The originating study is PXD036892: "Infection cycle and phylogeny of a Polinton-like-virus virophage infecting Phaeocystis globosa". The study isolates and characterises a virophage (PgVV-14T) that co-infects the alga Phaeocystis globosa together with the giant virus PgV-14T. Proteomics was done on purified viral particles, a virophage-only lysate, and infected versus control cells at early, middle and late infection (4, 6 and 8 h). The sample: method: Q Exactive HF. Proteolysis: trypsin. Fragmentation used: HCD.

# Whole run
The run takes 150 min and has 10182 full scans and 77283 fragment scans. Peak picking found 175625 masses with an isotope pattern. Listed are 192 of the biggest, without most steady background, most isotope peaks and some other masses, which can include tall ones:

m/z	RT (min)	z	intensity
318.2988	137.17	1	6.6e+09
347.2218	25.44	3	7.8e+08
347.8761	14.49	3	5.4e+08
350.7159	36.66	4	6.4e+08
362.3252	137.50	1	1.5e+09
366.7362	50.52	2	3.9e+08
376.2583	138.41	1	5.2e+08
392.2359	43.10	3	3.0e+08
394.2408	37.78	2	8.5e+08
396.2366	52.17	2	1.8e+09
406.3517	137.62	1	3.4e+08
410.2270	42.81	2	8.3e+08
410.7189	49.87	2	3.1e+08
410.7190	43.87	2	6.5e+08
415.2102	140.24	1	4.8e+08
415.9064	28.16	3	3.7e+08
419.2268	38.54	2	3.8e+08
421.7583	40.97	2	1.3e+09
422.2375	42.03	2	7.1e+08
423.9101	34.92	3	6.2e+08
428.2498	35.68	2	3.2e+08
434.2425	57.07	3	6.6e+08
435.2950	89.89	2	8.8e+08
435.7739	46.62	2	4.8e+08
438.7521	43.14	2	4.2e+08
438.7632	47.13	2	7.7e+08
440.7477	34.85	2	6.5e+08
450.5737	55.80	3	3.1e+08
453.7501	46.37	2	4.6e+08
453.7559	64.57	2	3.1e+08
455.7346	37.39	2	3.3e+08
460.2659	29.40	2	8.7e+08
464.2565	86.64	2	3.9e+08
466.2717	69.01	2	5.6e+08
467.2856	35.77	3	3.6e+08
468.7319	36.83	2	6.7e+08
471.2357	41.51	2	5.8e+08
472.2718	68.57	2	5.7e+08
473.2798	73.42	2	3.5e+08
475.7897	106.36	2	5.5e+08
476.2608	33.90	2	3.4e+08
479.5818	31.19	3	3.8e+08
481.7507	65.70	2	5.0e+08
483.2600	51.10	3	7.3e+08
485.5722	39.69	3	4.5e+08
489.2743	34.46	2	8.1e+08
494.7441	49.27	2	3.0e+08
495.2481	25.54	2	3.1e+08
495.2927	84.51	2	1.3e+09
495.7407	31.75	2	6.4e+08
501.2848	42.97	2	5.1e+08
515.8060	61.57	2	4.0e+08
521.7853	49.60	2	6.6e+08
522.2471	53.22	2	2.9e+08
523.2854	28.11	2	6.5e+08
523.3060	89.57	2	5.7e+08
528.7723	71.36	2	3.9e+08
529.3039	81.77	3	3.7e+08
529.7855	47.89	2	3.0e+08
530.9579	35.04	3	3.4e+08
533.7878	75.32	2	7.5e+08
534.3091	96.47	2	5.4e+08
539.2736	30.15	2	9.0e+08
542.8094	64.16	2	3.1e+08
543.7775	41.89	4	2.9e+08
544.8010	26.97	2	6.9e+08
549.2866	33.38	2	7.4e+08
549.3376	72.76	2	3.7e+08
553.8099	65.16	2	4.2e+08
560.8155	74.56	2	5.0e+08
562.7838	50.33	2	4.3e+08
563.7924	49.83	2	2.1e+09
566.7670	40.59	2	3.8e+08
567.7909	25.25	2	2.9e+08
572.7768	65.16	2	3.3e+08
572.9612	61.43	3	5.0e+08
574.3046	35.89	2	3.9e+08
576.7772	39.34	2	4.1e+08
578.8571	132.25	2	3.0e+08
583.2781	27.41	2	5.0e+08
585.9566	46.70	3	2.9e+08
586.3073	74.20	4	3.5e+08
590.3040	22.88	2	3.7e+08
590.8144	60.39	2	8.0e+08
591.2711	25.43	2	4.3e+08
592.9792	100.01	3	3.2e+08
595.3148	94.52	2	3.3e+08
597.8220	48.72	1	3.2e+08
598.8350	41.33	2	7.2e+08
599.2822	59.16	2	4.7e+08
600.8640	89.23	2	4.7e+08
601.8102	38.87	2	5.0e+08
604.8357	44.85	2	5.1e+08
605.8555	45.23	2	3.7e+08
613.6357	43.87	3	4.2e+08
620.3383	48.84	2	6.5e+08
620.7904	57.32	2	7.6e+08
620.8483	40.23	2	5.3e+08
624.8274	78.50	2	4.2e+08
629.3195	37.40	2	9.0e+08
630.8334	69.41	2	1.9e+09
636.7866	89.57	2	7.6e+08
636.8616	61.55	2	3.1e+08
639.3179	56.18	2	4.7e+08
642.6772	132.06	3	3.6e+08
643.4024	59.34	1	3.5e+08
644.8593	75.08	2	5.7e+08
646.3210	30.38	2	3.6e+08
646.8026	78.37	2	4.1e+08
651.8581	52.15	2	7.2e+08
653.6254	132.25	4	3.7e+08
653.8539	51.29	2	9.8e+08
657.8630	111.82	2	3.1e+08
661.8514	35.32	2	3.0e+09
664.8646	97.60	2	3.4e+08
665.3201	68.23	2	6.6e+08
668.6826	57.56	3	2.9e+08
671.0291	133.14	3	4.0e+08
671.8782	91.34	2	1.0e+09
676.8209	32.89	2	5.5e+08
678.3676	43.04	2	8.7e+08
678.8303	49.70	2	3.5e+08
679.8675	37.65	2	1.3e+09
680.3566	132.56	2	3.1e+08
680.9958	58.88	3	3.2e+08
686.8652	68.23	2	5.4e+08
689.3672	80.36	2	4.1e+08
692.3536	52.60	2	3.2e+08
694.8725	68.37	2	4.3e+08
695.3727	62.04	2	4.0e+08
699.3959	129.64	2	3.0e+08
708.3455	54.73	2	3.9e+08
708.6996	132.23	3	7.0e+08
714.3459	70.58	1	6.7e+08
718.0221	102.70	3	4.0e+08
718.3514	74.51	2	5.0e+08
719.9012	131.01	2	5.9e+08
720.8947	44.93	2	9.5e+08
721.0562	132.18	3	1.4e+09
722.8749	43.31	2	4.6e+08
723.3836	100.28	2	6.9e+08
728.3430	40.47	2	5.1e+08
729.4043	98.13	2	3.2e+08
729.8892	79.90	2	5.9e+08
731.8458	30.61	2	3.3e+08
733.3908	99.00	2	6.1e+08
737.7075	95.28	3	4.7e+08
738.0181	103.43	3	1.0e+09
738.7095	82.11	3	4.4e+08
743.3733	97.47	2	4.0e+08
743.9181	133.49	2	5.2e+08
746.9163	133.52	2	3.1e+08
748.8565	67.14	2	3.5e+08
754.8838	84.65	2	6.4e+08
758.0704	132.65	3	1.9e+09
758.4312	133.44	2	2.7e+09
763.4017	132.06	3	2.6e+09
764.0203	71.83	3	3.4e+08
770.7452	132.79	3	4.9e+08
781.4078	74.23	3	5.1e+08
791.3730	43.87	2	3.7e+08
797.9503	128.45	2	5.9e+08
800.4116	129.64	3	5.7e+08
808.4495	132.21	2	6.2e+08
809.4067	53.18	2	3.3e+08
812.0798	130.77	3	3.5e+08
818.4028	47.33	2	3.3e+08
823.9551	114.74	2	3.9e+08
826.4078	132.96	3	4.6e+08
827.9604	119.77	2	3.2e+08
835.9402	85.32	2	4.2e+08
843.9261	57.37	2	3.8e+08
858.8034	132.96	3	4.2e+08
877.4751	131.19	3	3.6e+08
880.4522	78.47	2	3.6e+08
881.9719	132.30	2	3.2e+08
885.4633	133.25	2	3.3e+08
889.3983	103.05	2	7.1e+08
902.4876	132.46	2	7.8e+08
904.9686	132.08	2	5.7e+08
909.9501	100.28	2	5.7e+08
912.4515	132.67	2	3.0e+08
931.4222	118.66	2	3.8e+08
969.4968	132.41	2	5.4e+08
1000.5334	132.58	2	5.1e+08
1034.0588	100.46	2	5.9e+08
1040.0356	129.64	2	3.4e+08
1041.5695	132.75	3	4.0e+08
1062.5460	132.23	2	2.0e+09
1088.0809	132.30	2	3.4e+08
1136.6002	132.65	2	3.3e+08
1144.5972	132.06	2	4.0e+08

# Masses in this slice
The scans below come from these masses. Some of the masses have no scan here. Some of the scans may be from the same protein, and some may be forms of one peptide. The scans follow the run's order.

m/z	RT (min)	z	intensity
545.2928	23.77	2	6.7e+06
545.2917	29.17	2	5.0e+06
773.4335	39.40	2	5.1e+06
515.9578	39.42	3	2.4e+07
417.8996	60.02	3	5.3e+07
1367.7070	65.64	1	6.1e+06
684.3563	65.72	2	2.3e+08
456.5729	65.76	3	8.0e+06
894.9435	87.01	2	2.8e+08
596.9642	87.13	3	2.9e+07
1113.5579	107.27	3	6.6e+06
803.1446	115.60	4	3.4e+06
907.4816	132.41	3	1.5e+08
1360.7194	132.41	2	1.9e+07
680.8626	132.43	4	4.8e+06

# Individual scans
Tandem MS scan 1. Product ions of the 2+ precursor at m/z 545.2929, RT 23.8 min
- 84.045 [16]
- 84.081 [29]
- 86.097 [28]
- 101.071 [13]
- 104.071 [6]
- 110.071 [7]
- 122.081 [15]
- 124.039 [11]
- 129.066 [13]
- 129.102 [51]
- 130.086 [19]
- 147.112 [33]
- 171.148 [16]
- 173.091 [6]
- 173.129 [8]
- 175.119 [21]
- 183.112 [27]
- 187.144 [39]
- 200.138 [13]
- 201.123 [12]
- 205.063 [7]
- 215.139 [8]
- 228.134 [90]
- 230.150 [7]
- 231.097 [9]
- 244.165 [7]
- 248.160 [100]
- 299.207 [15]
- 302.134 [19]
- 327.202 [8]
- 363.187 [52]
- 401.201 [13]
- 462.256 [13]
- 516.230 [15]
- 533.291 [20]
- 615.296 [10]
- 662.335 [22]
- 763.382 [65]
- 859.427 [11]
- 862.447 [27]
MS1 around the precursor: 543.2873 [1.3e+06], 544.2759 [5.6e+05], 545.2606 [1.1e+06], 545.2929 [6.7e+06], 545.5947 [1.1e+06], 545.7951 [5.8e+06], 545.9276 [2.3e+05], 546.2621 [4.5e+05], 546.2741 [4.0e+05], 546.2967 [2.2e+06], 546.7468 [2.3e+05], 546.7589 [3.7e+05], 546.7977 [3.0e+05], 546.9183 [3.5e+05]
What each peak is: y2 (248.160), b3 (228.134), y7 (763.382), y3 (363.187), y1-H2O (129.102), y1 (147.112), imm. K-NH3 (84.081), y8 (862.447), int(VT-H2O) (183.112), y6 (662.335), y5 (533.291), y1-NH3 (130.086), int(TEA) (302.134), imm. E-H2O (84.045), a4 (299.207), a3 (200.138), int(VTEA) (401.201), y4 (462.256), b2 (129.066), a2 (101.071), int(VT) (201.123), int(TE) (231.097), b4 (327.202), int(VT-CO) (173.129), y2-H2O (230.150)
Best match: AGVVTEAVN[+0.9840]TK (prob. 99%)

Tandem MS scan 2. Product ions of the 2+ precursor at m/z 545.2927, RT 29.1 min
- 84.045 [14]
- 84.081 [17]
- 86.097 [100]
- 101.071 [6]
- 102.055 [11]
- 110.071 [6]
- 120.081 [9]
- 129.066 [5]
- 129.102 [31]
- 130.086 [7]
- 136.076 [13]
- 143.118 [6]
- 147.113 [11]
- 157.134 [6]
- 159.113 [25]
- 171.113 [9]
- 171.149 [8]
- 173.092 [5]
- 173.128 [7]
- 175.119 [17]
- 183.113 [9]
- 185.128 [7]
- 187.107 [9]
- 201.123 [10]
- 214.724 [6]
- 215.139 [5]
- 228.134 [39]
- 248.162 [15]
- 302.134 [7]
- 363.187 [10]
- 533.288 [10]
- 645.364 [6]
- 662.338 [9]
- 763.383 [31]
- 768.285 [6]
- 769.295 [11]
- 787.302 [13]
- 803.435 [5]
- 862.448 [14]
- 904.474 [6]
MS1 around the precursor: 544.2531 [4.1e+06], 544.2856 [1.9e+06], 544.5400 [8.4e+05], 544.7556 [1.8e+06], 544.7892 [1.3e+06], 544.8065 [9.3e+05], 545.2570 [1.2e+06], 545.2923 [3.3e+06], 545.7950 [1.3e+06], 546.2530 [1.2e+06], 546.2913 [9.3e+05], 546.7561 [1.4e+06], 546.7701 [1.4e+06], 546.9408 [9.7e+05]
The same precursor as scan 1, but 5 min later. Shared peaks include scan 1's b3, y1, y2, y3, y5, y6, y7 and y8.
What each peak is: b3 (228.134), y1-H2O (129.102), y7 (763.383), imm. K-NH3 (84.081), y2 (248.162), y8 (862.448), imm. E-H2O (84.045), y1 (147.113), imm. E (102.055), y5 (533.288), y3 (363.187), y6 (662.338), y1-NH3 (130.086), int(TEA) (302.134), a2 (101.071), b2 (129.066)
Best match: AGVVTEAVN[+0.9840]TK (prob. 99%)

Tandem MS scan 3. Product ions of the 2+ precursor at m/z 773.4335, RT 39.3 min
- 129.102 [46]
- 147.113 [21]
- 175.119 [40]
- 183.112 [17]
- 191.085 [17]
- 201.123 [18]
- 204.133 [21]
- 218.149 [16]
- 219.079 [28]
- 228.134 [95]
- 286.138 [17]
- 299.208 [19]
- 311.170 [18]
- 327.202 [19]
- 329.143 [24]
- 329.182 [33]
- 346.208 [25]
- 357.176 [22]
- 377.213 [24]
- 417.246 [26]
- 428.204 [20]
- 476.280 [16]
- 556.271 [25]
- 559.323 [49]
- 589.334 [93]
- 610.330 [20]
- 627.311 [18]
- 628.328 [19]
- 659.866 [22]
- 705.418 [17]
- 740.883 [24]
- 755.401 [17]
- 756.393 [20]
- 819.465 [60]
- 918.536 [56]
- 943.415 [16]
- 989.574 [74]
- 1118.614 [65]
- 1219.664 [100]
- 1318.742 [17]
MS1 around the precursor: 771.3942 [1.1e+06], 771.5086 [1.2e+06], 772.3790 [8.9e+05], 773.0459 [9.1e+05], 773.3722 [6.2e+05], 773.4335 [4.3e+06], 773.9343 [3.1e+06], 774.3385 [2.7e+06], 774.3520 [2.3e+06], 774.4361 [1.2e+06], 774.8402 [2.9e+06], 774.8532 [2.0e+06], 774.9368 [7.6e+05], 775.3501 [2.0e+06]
Relative to scan 1, this peptide measures about 456.28 Da heavier. Shared peaks include that scan's b3 and b4. Shifted by that mass: that scan's y3 to 819.465 (y7 here), y4 to 918.536 (y8 here), y5 to 989.574 (y9 here), y6 to 1118.614 (y10 here), y7 to 1219.664 (y11 here).
What each peak is: y11 (1219.664), b3 (228.134), y9 (989.574), y10 (1118.614), y7 (819.465), y8 (918.536), y1 (175.119), y3 (377.213), y12++ (659.866), y11++ (610.330), b4 (327.202), a4 (299.208), b7 (628.328), int(VT) (201.123), y12 (1318.742), int(VT-H2O) (183.112), y6 (705.418), y4 (476.280)
Best match: AGVVTEAVNTKVTTR (prob. 99%)

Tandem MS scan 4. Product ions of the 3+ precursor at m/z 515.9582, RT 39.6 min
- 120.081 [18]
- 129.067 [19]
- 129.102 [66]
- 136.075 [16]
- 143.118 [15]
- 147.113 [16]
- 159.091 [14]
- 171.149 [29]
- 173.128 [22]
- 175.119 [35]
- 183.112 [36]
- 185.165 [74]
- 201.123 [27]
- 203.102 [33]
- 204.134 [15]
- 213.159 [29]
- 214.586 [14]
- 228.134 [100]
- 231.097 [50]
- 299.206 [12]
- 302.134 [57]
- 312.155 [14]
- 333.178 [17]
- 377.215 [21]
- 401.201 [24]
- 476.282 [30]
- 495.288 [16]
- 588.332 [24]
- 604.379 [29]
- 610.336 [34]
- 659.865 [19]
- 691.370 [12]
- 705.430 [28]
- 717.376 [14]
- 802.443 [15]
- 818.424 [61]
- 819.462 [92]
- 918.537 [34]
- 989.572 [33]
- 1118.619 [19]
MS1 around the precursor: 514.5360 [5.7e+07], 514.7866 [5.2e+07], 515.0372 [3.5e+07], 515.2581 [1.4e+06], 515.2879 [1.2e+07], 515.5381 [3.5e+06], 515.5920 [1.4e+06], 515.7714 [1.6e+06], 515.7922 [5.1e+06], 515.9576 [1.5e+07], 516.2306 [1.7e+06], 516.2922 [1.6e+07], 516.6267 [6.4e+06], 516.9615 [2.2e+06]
Same neutral mass as scan 3, at another charge and at about the same time. Recurring here: that scan's y4, y6, y7, y8, y9, y10, y11++ and y12++.
What each peak is: b3 (228.134), y7 (819.462), int(TEA) (302.134), int(TE) (231.097), int(VT-H2O) (183.112), y1 (175.119), y8 (918.537), y11++ (610.336), int(TT) (203.102), y9 (989.572), y4 (476.282), y5 (604.379), y6 (705.430), int(VT) (201.123), int(VTEA) (401.201), int(VT-CO) (173.128), y3 (377.215), b2 (129.067), y10 (1118.619), y12++ (659.865), y9++ (495.288), y7-NH3 (802.443)
Best match: AGVVTEAVNTKVTTR (prob. 99%)

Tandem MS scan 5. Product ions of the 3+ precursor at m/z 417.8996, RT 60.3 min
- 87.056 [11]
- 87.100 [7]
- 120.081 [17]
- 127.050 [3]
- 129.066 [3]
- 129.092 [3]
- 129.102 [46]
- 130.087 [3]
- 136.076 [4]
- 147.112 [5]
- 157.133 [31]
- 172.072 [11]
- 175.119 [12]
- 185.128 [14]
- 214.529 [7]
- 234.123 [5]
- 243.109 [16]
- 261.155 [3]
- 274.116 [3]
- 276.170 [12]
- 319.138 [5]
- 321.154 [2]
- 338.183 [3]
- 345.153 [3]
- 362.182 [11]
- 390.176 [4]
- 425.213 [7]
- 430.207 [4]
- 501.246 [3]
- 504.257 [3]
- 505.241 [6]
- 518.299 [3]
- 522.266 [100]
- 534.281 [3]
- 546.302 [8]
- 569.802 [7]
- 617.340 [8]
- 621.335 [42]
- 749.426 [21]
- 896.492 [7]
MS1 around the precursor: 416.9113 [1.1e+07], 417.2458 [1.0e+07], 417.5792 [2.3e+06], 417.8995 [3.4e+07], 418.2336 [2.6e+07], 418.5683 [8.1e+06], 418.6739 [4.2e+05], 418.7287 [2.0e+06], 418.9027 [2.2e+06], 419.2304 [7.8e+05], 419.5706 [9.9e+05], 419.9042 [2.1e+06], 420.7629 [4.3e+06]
What each peak is: y4 (522.266), y5 (621.335), a2 (157.133), y6 (749.426), imm. F (120.081), int(AGN) (243.109), b2 (185.128), int(FK) (276.170), y1 (175.119), int(GN) (172.072), imm. N (87.056), y10++ (569.802), y3 (425.213), y7 (896.492), y4-NH3 (505.241), int(GNF) (319.138), int(AGNF) (390.176), imm. Y (136.076), int(AG) (129.066), y9++ (534.281), y4-H2O (504.257), y2 (338.183), y2-NH3 (321.154)
Best match: LAGNFKVPSYR (prob. 99%)

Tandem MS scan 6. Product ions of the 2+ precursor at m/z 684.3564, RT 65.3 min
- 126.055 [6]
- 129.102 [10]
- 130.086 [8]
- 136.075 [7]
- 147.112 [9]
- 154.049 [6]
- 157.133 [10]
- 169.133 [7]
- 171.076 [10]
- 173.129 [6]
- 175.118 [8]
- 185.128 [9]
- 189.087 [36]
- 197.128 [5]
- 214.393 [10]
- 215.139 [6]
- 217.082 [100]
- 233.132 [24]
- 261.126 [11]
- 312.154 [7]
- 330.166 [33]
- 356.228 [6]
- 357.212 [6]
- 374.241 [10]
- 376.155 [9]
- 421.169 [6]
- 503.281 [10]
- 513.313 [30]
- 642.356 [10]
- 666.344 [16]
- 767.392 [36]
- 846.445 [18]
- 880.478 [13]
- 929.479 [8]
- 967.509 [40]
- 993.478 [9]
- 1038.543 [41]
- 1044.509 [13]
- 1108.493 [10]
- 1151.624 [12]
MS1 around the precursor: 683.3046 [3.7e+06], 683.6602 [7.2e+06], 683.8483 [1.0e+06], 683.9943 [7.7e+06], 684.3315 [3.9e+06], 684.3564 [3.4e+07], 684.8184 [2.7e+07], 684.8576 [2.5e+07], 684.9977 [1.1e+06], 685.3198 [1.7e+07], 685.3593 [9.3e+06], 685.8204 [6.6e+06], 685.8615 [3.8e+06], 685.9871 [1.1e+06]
What each peak is: b2 (217.082), y9 (1038.543), y8 (967.509), y6 (767.392), a2 (189.087), b3 (330.166), y5 (666.344), y7 (880.478), y10 (1151.624), int(IA-CO) (157.133), y4 (503.281), y3 (374.241), y1-H2O (129.102), y1 (147.112), int(IA) (185.128), y1-NH3 (130.086), b3-H2O (312.154), imm. Y (136.075), y3-H2O (356.228), y3-NH3 (357.212), int(YEQ) (421.169), int(LT) (215.139), int(LT-H2O) (197.128)
Best match: SEIASLTYEQVK (prob. 99%)

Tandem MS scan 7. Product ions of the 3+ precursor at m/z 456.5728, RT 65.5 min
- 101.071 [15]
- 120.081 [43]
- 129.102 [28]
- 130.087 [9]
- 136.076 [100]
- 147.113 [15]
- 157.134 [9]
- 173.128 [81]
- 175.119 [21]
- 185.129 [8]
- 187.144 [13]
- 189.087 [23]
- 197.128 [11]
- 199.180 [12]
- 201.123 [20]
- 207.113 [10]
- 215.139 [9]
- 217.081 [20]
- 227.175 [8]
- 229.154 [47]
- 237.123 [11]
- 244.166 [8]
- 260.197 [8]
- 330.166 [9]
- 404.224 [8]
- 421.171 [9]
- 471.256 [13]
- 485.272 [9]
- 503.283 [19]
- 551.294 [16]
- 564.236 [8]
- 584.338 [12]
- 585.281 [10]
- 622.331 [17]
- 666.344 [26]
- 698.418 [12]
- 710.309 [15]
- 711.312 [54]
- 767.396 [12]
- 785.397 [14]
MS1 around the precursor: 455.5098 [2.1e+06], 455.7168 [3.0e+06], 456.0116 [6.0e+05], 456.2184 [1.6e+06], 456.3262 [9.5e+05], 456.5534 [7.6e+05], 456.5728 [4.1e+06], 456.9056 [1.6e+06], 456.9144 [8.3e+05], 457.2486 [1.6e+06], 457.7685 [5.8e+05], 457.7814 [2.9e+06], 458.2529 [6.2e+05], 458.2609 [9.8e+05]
The same neutral mass as scan 6, in a different charge state and at about the same time. Recurring here: scan 6's b2, b3, y1, y4, y5 and y6.
What each peak is: imm. Y (136.076), y2-NH3 (229.154), y1-H2O (129.102), y5 (666.344), a2 (189.087), b2 (217.081), y4 (503.283), imm. Q (101.071), y1 (147.113), y6 (767.396), b3 (330.166), y1-NH3 (130.087), y4-H2O (485.272), int(YEQ) (421.171)
Best match: SEIASLTYEQVK (prob. 99%)

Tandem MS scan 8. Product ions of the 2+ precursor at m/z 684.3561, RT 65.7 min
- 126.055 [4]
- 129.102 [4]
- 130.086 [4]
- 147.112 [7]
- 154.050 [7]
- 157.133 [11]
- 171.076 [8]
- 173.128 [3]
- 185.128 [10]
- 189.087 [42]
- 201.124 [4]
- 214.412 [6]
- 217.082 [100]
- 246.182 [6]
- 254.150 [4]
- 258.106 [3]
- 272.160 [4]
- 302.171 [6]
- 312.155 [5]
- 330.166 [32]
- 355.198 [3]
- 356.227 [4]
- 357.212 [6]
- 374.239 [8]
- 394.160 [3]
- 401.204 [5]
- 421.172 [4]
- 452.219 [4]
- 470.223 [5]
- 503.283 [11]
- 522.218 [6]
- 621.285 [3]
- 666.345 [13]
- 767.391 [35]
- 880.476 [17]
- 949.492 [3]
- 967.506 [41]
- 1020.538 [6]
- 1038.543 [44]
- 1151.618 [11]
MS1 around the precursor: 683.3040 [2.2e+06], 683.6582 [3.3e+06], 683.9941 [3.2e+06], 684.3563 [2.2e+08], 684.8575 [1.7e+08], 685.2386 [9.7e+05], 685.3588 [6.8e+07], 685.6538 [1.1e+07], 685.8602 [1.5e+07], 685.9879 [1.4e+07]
Same precursor as scan 6 and at about the same time. The peaks in common include scan 6's y3, y4, y5, y6, y7, y8, y9 and y10.
What each peak is: b2 (217.082), y9 (1038.543), a2 (189.087), y8 (967.506), y6 (767.391), b3 (330.166), y7 (880.476), y5 (666.345), y4 (503.283), y10 (1151.618), int(IA-CO) (157.133), int(IA) (185.128), y3 (374.239), y1 (147.112), int(TYEQ) (522.218), a3 (302.171), y9-H2O (1020.538), y3-NH3 (357.212), y2 (246.182), b4 (401.204), b5-H2O (470.223), b3-H2O (312.155), int(IAS-H2O) (254.150), y1-H2O (129.102), y1-NH3 (130.086), int(YEQ) (421.172), int(IAS) (272.160), int(SL) (201.124), y3-H2O (356.227), int(TYE) (394.160), y8-H2O (949.492), int(EQ) (258.106), int(SL-CO) (173.128)
Best match: SEIASLTYEQVK (prob. 99%)

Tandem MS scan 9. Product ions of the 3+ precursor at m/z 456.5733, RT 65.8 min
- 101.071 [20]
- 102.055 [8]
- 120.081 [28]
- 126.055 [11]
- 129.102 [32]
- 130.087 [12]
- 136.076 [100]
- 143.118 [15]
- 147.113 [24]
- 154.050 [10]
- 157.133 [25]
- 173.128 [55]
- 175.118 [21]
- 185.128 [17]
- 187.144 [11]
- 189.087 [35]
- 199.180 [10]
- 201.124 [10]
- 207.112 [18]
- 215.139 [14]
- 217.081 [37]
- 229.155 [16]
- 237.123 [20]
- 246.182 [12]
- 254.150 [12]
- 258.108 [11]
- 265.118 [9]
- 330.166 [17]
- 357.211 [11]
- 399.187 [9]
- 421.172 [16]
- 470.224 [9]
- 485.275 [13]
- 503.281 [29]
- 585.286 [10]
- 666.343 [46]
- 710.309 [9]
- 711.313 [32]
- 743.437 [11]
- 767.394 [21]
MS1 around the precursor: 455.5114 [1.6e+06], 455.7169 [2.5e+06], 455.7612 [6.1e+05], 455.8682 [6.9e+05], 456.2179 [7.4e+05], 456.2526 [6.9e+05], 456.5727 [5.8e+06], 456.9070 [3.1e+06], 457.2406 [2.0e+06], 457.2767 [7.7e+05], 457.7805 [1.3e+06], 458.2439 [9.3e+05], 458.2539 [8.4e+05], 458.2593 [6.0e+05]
The same neutral mass as scan 6, in a different charge state and at about the same time. The peaks in common include scan 6's b2, b3, y1, y4, y5 and y6.
What each peak is: imm. Y (136.076), int(SL-CO) (173.128), y5 (666.343), b2 (217.081), a2 (189.087), y1-H2O (129.102), y4 (503.281), int(IA-CO) (157.133), y1 (147.113), y6 (767.394), imm. Q (101.071), int(TY-CO) (237.123), int(IA) (185.128), b3 (330.166), y2-NH3 (229.155), int(YEQ) (421.172), int(LT) (215.139), y4-H2O (485.275), y2 (246.182), y1-NH3 (130.087), int(EQ) (258.108), int(LT-CO) (187.144), y3-NH3 (357.211), int(SL) (201.124), int(TY) (265.118), b5-H2O (470.224), imm. E (102.055)
Best match: SEIASLTYEQVK (prob. 99%)

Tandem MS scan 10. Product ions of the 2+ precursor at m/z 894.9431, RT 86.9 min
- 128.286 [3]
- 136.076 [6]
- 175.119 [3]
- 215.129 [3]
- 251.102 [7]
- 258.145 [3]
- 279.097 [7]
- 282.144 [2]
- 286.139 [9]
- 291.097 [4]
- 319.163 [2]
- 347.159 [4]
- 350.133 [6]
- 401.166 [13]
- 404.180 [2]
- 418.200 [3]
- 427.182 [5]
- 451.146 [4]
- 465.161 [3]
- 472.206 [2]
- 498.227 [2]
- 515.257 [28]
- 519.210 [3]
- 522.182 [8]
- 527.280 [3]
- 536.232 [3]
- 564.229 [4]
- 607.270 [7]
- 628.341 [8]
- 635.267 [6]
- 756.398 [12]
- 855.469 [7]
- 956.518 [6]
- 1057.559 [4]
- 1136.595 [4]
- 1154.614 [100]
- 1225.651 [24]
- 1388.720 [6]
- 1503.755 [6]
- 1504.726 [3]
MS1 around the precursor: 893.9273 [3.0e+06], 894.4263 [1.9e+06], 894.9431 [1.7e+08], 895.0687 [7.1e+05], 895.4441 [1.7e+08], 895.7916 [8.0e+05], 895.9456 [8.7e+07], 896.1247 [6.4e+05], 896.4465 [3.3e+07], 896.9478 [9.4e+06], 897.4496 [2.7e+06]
What each peak is: y11 (1154.614), y5 (515.257), y12 (1225.651), b4 (401.166), y7 (756.398), b3 (286.139), y6 (628.341), int(DY) (279.097), y8 (855.469), int(DY-CO) (251.102), a6 (607.270), b6 (635.267), imm. Y (136.076), y9 (956.518), y13 (1388.720), int(DYA) (350.133), y14 (1503.755), y10 (1057.559), b5 (564.229), y11-H2O (1136.595), y4 (418.200), a3 (258.145), y1 (175.119), a5 (536.232), int(PTTVQ) (527.280), y5-NH3 (498.227)
Best match: DGIDYAPTTVQLPGGER (prob. 99%)

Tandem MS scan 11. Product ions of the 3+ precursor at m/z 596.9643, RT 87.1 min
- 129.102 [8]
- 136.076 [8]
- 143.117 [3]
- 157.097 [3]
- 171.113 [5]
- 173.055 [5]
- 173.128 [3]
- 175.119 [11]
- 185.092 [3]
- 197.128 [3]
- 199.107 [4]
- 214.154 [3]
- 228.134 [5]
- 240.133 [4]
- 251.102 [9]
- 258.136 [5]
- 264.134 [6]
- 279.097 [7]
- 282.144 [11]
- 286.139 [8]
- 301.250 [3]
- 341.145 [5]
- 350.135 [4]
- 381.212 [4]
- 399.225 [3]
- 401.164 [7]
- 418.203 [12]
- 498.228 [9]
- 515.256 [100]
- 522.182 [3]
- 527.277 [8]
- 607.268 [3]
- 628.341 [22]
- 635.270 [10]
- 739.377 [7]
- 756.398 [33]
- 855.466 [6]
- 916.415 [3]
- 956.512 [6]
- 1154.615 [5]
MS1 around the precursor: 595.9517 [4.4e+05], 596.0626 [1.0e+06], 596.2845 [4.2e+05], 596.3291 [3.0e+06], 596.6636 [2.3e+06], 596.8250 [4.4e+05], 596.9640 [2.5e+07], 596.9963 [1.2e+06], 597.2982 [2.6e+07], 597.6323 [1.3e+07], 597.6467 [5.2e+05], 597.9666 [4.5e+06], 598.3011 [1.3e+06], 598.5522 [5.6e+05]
The same neutral mass as scan 10, in a different charge state and at about the same time. Recurring here: that scan's y1, y4, y5, y6, y7, y8, y9 and y11.
What each peak is: y5 (515.256), y7 (756.398), y6 (628.341), y4 (418.203), y1 (175.119), b6 (635.270), int(DY-CO) (251.102), y5-NH3 (498.228), imm. Y (136.076), b3 (286.139), int(PTTVQ) (527.277), int(DY) (279.097), b4 (401.164), y7-NH3 (739.377), y8 (855.466), y9 (956.512), b2 (173.055), int(VQ) (228.134), y11 (1154.615), int(GI) (171.113), int(PGGE) (341.145), int(DYA) (350.135), int(PT) (199.107), int(GI-CO) (143.117), int(PTTV) (399.225), a6 (607.268)
Best match: DGIDYAPTTVQLPGGER (prob. 99%)

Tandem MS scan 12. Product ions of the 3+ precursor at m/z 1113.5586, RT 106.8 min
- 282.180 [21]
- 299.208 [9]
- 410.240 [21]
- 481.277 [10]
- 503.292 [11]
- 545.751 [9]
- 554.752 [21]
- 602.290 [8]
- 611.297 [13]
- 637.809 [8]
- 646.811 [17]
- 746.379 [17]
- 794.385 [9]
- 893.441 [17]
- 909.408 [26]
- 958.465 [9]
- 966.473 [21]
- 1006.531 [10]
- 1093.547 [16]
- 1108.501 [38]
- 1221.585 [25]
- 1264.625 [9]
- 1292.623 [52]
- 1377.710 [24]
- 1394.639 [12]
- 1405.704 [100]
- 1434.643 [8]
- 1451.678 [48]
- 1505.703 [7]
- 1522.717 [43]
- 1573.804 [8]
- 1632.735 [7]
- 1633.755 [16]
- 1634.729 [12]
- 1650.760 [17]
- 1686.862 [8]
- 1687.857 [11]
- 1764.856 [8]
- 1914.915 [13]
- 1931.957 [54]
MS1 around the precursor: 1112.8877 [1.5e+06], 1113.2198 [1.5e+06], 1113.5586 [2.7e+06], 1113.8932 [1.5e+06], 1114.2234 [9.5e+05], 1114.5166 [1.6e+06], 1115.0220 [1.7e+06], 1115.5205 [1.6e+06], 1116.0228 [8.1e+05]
What each peak is: b14 (1405.704), y18 (1931.957), b13 (1292.623), y13 (1451.678), y14 (1522.717), b11 (1108.501), b9 (909.408), b12 (1221.585), a14 (1377.710), int(ALP) (282.180), b11++ (554.752), y18++ (966.473), int(PALQ) (410.240), y7 (893.441), y15 (1650.760), y6 (746.379), b13++ (646.811), y15-NH3 (1633.755), y9 (1093.547), y18-NH3 (1914.915), b12++ (611.297), y12 (1394.639), b17 isotope (1687.857), y4 (503.292), y8 (1006.531), int(PALQA) (481.277), a13 (1264.625), b11-H2O++ (545.751), b8 (794.385), b17 (1686.862), b13-H2O++ (637.809), b12-H2O++ (602.290), b16 (1573.804), y13-NH3 (1434.643), y15-H2O (1632.735), y14-NH3 (1505.703)
Best match: GRGTTTGYDQAIALPALQAGGDESLFNENNKK isolated at M+2 (prob. 99%)

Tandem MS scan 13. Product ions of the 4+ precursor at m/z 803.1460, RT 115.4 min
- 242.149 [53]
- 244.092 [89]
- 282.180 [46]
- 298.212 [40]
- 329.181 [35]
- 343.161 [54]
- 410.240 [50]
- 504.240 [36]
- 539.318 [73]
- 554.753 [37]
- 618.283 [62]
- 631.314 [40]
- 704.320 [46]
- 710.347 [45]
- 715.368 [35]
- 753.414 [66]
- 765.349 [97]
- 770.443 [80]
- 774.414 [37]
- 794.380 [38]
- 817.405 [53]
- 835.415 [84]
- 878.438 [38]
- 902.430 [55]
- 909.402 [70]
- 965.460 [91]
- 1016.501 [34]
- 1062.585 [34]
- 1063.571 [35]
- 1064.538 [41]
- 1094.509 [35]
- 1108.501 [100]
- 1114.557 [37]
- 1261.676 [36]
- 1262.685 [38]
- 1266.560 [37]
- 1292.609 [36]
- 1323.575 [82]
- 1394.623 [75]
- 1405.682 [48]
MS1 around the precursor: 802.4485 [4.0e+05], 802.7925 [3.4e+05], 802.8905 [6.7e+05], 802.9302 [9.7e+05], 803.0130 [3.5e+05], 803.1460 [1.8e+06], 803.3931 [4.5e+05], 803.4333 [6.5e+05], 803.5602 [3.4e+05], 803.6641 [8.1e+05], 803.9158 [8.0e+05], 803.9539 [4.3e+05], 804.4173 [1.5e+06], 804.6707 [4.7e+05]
What each peak is: b11 (1108.501), y6 (765.349), y8 (965.460), int(DQ) (244.092), b17-NH3++ (835.415), y12 (1323.575), y13 (1394.623), b9 (909.402), y5 (618.283), y17++ (902.430), int(LQ) (242.149), int(PALQ) (410.240), b14 (1405.682), int(ALP) (282.180), b7 (631.314), int(IAL) (298.212), y7 (878.438), b8 (794.380), b11++ (554.753), y11 (1266.560), y4 (504.240), b13 (1292.609), y9 (1094.509)
Best match: GRGTTTGYDQAIALPALQAGGDESLFNENNK isolated at M+1 (prob. 99%)

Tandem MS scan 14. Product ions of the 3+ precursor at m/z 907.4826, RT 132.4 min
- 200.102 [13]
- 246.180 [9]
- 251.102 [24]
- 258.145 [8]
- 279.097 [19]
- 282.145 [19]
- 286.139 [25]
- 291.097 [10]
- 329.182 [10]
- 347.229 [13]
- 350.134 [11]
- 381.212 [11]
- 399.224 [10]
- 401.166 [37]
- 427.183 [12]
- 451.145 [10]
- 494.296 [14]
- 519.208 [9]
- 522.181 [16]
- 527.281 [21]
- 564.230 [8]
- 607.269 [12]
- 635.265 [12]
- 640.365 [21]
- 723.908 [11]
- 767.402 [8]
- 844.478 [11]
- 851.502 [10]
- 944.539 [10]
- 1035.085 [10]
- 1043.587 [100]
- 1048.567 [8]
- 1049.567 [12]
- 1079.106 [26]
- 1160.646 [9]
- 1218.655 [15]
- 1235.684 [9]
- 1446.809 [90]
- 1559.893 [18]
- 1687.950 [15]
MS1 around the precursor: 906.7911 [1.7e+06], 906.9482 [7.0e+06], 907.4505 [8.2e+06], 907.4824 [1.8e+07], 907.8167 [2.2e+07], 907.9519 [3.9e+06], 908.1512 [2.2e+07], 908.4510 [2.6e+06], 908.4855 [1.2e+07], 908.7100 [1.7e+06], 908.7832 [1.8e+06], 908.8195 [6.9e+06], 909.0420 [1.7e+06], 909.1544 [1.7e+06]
Compared with scan 10, the neutral mass is about 931.55 Da heavier. Shared peaks include scan 10's b3, b4, b5 and b6. Shifted by that mass: scan 10's y5 to 1446.809 (y13 here), y6 to 1559.893 (y14 here), y7 to 1687.950 (y15 here).
What each peak is: y19++ (1043.587), y13 (1446.809), b4 (401.166), y20++ (1079.106), b3 (286.139), int(DY-CO) (251.102), int(PTTVQL) (640.365), int(PTTVQ) (527.281), int(DY) (279.097), y14 (1559.893), y15 (1687.950), y4 (494.296), y3 (347.229), b6 (635.265), a6 (607.269), y15++ (844.478), int(DYA) (350.134), y13++ (723.908), int(TVQ) (329.182), int(PTTV) (399.224), y17++ (944.539), y7 (851.502), y2 (246.180), y21++ (1160.646), a3 (258.145), b5 (564.230)
Best match: DGIDYAPTTVQLPGGERVPFLFTVK (prob. 99%)

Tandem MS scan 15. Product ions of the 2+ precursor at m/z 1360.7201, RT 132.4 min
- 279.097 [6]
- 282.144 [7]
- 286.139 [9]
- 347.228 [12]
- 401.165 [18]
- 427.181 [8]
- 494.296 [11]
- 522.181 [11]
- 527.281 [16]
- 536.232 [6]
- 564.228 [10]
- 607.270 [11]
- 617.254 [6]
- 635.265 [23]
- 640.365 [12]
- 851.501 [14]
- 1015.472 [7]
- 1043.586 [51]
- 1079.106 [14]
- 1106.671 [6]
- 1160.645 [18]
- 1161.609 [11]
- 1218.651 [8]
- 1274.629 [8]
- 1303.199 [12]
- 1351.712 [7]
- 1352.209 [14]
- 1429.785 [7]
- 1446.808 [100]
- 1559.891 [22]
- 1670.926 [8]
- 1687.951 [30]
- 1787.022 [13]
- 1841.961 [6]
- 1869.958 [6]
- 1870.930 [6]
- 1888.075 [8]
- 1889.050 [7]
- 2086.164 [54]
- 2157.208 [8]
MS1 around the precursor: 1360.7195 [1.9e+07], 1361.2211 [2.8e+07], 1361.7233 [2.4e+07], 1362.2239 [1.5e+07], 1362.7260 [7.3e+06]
Same neutral mass as scan 14, at another charge and at about the same time. Recurring here: that scan's y4, y7, y13, y14, y15, y19++, y20++ and y21++.
What each peak is: y13 (1446.808), y19 (2086.164), y19++ (1043.586), y15 (1687.951), b6 (635.265), y14 (1559.891), b4 (401.165), y21++ (1160.645), int(PTTVQ) (527.281), y20++ (1079.106), y7 (851.501), prec-NH3++ (1352.209), y16 (1787.022), int(PTTVQL) (640.365), y24++ (1303.199), y3 (347.228), y4 (494.296), a6 (607.270), b5 (564.228), b3 (286.139), b12 (1274.629), y17 (1888.075), y15-NH3 (1670.926), y20 (2157.208), prec-H2O++ (1351.712), b10-H2O (1015.472), y13-NH3 (1429.785), a5 (536.232), int(DY) (279.097), y9 (1106.671), b6-H2O (617.254)
Best match: DGIDYAPTTVQLPGGERVPFLFTVK (prob. 99%)

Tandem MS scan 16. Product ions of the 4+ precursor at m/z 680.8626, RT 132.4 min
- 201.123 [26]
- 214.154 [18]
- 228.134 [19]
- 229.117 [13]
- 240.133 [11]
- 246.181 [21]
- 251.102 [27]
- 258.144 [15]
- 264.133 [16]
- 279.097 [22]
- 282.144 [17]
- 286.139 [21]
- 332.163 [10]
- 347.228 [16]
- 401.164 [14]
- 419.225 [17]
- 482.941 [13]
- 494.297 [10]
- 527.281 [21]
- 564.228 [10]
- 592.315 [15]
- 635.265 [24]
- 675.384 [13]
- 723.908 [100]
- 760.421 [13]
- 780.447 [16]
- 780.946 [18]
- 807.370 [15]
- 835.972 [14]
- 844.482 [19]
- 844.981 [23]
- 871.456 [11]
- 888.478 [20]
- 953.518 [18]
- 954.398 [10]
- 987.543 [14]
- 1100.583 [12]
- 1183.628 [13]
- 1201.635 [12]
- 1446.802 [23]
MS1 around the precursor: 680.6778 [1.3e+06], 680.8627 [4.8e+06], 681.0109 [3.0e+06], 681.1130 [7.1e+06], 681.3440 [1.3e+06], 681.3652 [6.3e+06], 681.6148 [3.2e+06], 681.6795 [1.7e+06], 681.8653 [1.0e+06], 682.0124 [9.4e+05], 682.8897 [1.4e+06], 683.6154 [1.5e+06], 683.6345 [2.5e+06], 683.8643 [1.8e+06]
The same neutral mass as scan 15, at another charge and at about the same time. The peaks in common include scan 15's b3, b4, b5, b6, y3, y4 and y13.
What each peak is: y13++ (723.908), int(DY-CO) (251.102), int(TV) (201.123), b6 (635.265), y13 (1446.802), y15++ isotope (844.981), int(DY) (279.097), y2 (246.181), int(PTTVQ) (527.281), b3 (286.139), int(VQ) (228.134), y15++ (844.482), y14++ isotope (780.946), y3 (347.228), y14++ (780.447), a3 (258.144), y15-NH3++ (835.972), b4 (401.164), int(ID) (229.117), y13+++ (482.941), y12++ (675.384), b5 (564.228), y4 (494.297)
Best match: DGIDYAPTTVQLPGGERVPFLFTVK (prob. 90%)

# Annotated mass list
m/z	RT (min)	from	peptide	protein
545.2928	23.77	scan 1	AGVVTEAVN[+0.9840]TK	Uncharacterized protein (A0A7S0EMT2)
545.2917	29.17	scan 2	AGVVTEAVN[+0.9840]TK	Uncharacterized protein (A0A7S0EMT2)
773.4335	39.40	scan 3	AGVVTEAVNTKVTTR	Uncharacterized protein (A0A7S0EMT2)
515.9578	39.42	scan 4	AGVVTEAVNTKVTTR	Uncharacterized protein (A0A7S0EMT2)
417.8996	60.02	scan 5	LAGNFKVPSYR	Uncharacterized protein (A0A7S0EMT2)
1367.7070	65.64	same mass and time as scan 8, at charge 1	SEIASLTYEQVK	Uncharacterized protein (A0A7S0EMT2)
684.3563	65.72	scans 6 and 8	SEIASLTYEQVK	Uncharacterized protein (A0A7S0EMT2)
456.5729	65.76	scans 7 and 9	SEIASLTYEQVK	Uncharacterized protein (A0A7S0EMT2)
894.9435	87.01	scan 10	DGIDYAPTTVQLPGGER	Uncharacterized protein (A0A7S0EMT2)
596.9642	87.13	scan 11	DGIDYAPTTVQLPGGER	Uncharacterized protein (A0A7S0EMT2)
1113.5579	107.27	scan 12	GRGTTTGYDQAIALPALQAGGDESLFNENNKK isolated at M+2	Uncharacterized protein (A0A7S0EMT2)
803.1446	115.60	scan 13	GRGTTTGYDQAIALPALQAGGDESLFNENNK isolated at M+1	Uncharacterized protein (A0A7S0EMT2)
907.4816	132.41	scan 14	DGIDYAPTTVQLPGGERVPFLFTVK	Uncharacterized protein (A0A7S0EMT2)
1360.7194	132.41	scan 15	DGIDYAPTTVQLPGGERVPFLFTVK	Uncharacterized protein (A0A7S0EMT2)
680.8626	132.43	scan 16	DGIDYAPTTVQLPGGERVPFLFTVK	Uncharacterized protein (A0A7S0EMT2)

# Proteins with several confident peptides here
- Scans 1, 2, 3, 4, 5, 6, 7, 8, 9, 10, 11, 12, 13, 14, 15 and 16: 8 peptides of Uncharacterized protein (PANT1444_LOCUS10839, A0A7S0EMT2, Phaeocystis antarctica). These scans cover residues 79-90, 137-151, 176-200, 219-229 and 238-269 of its 324 residues.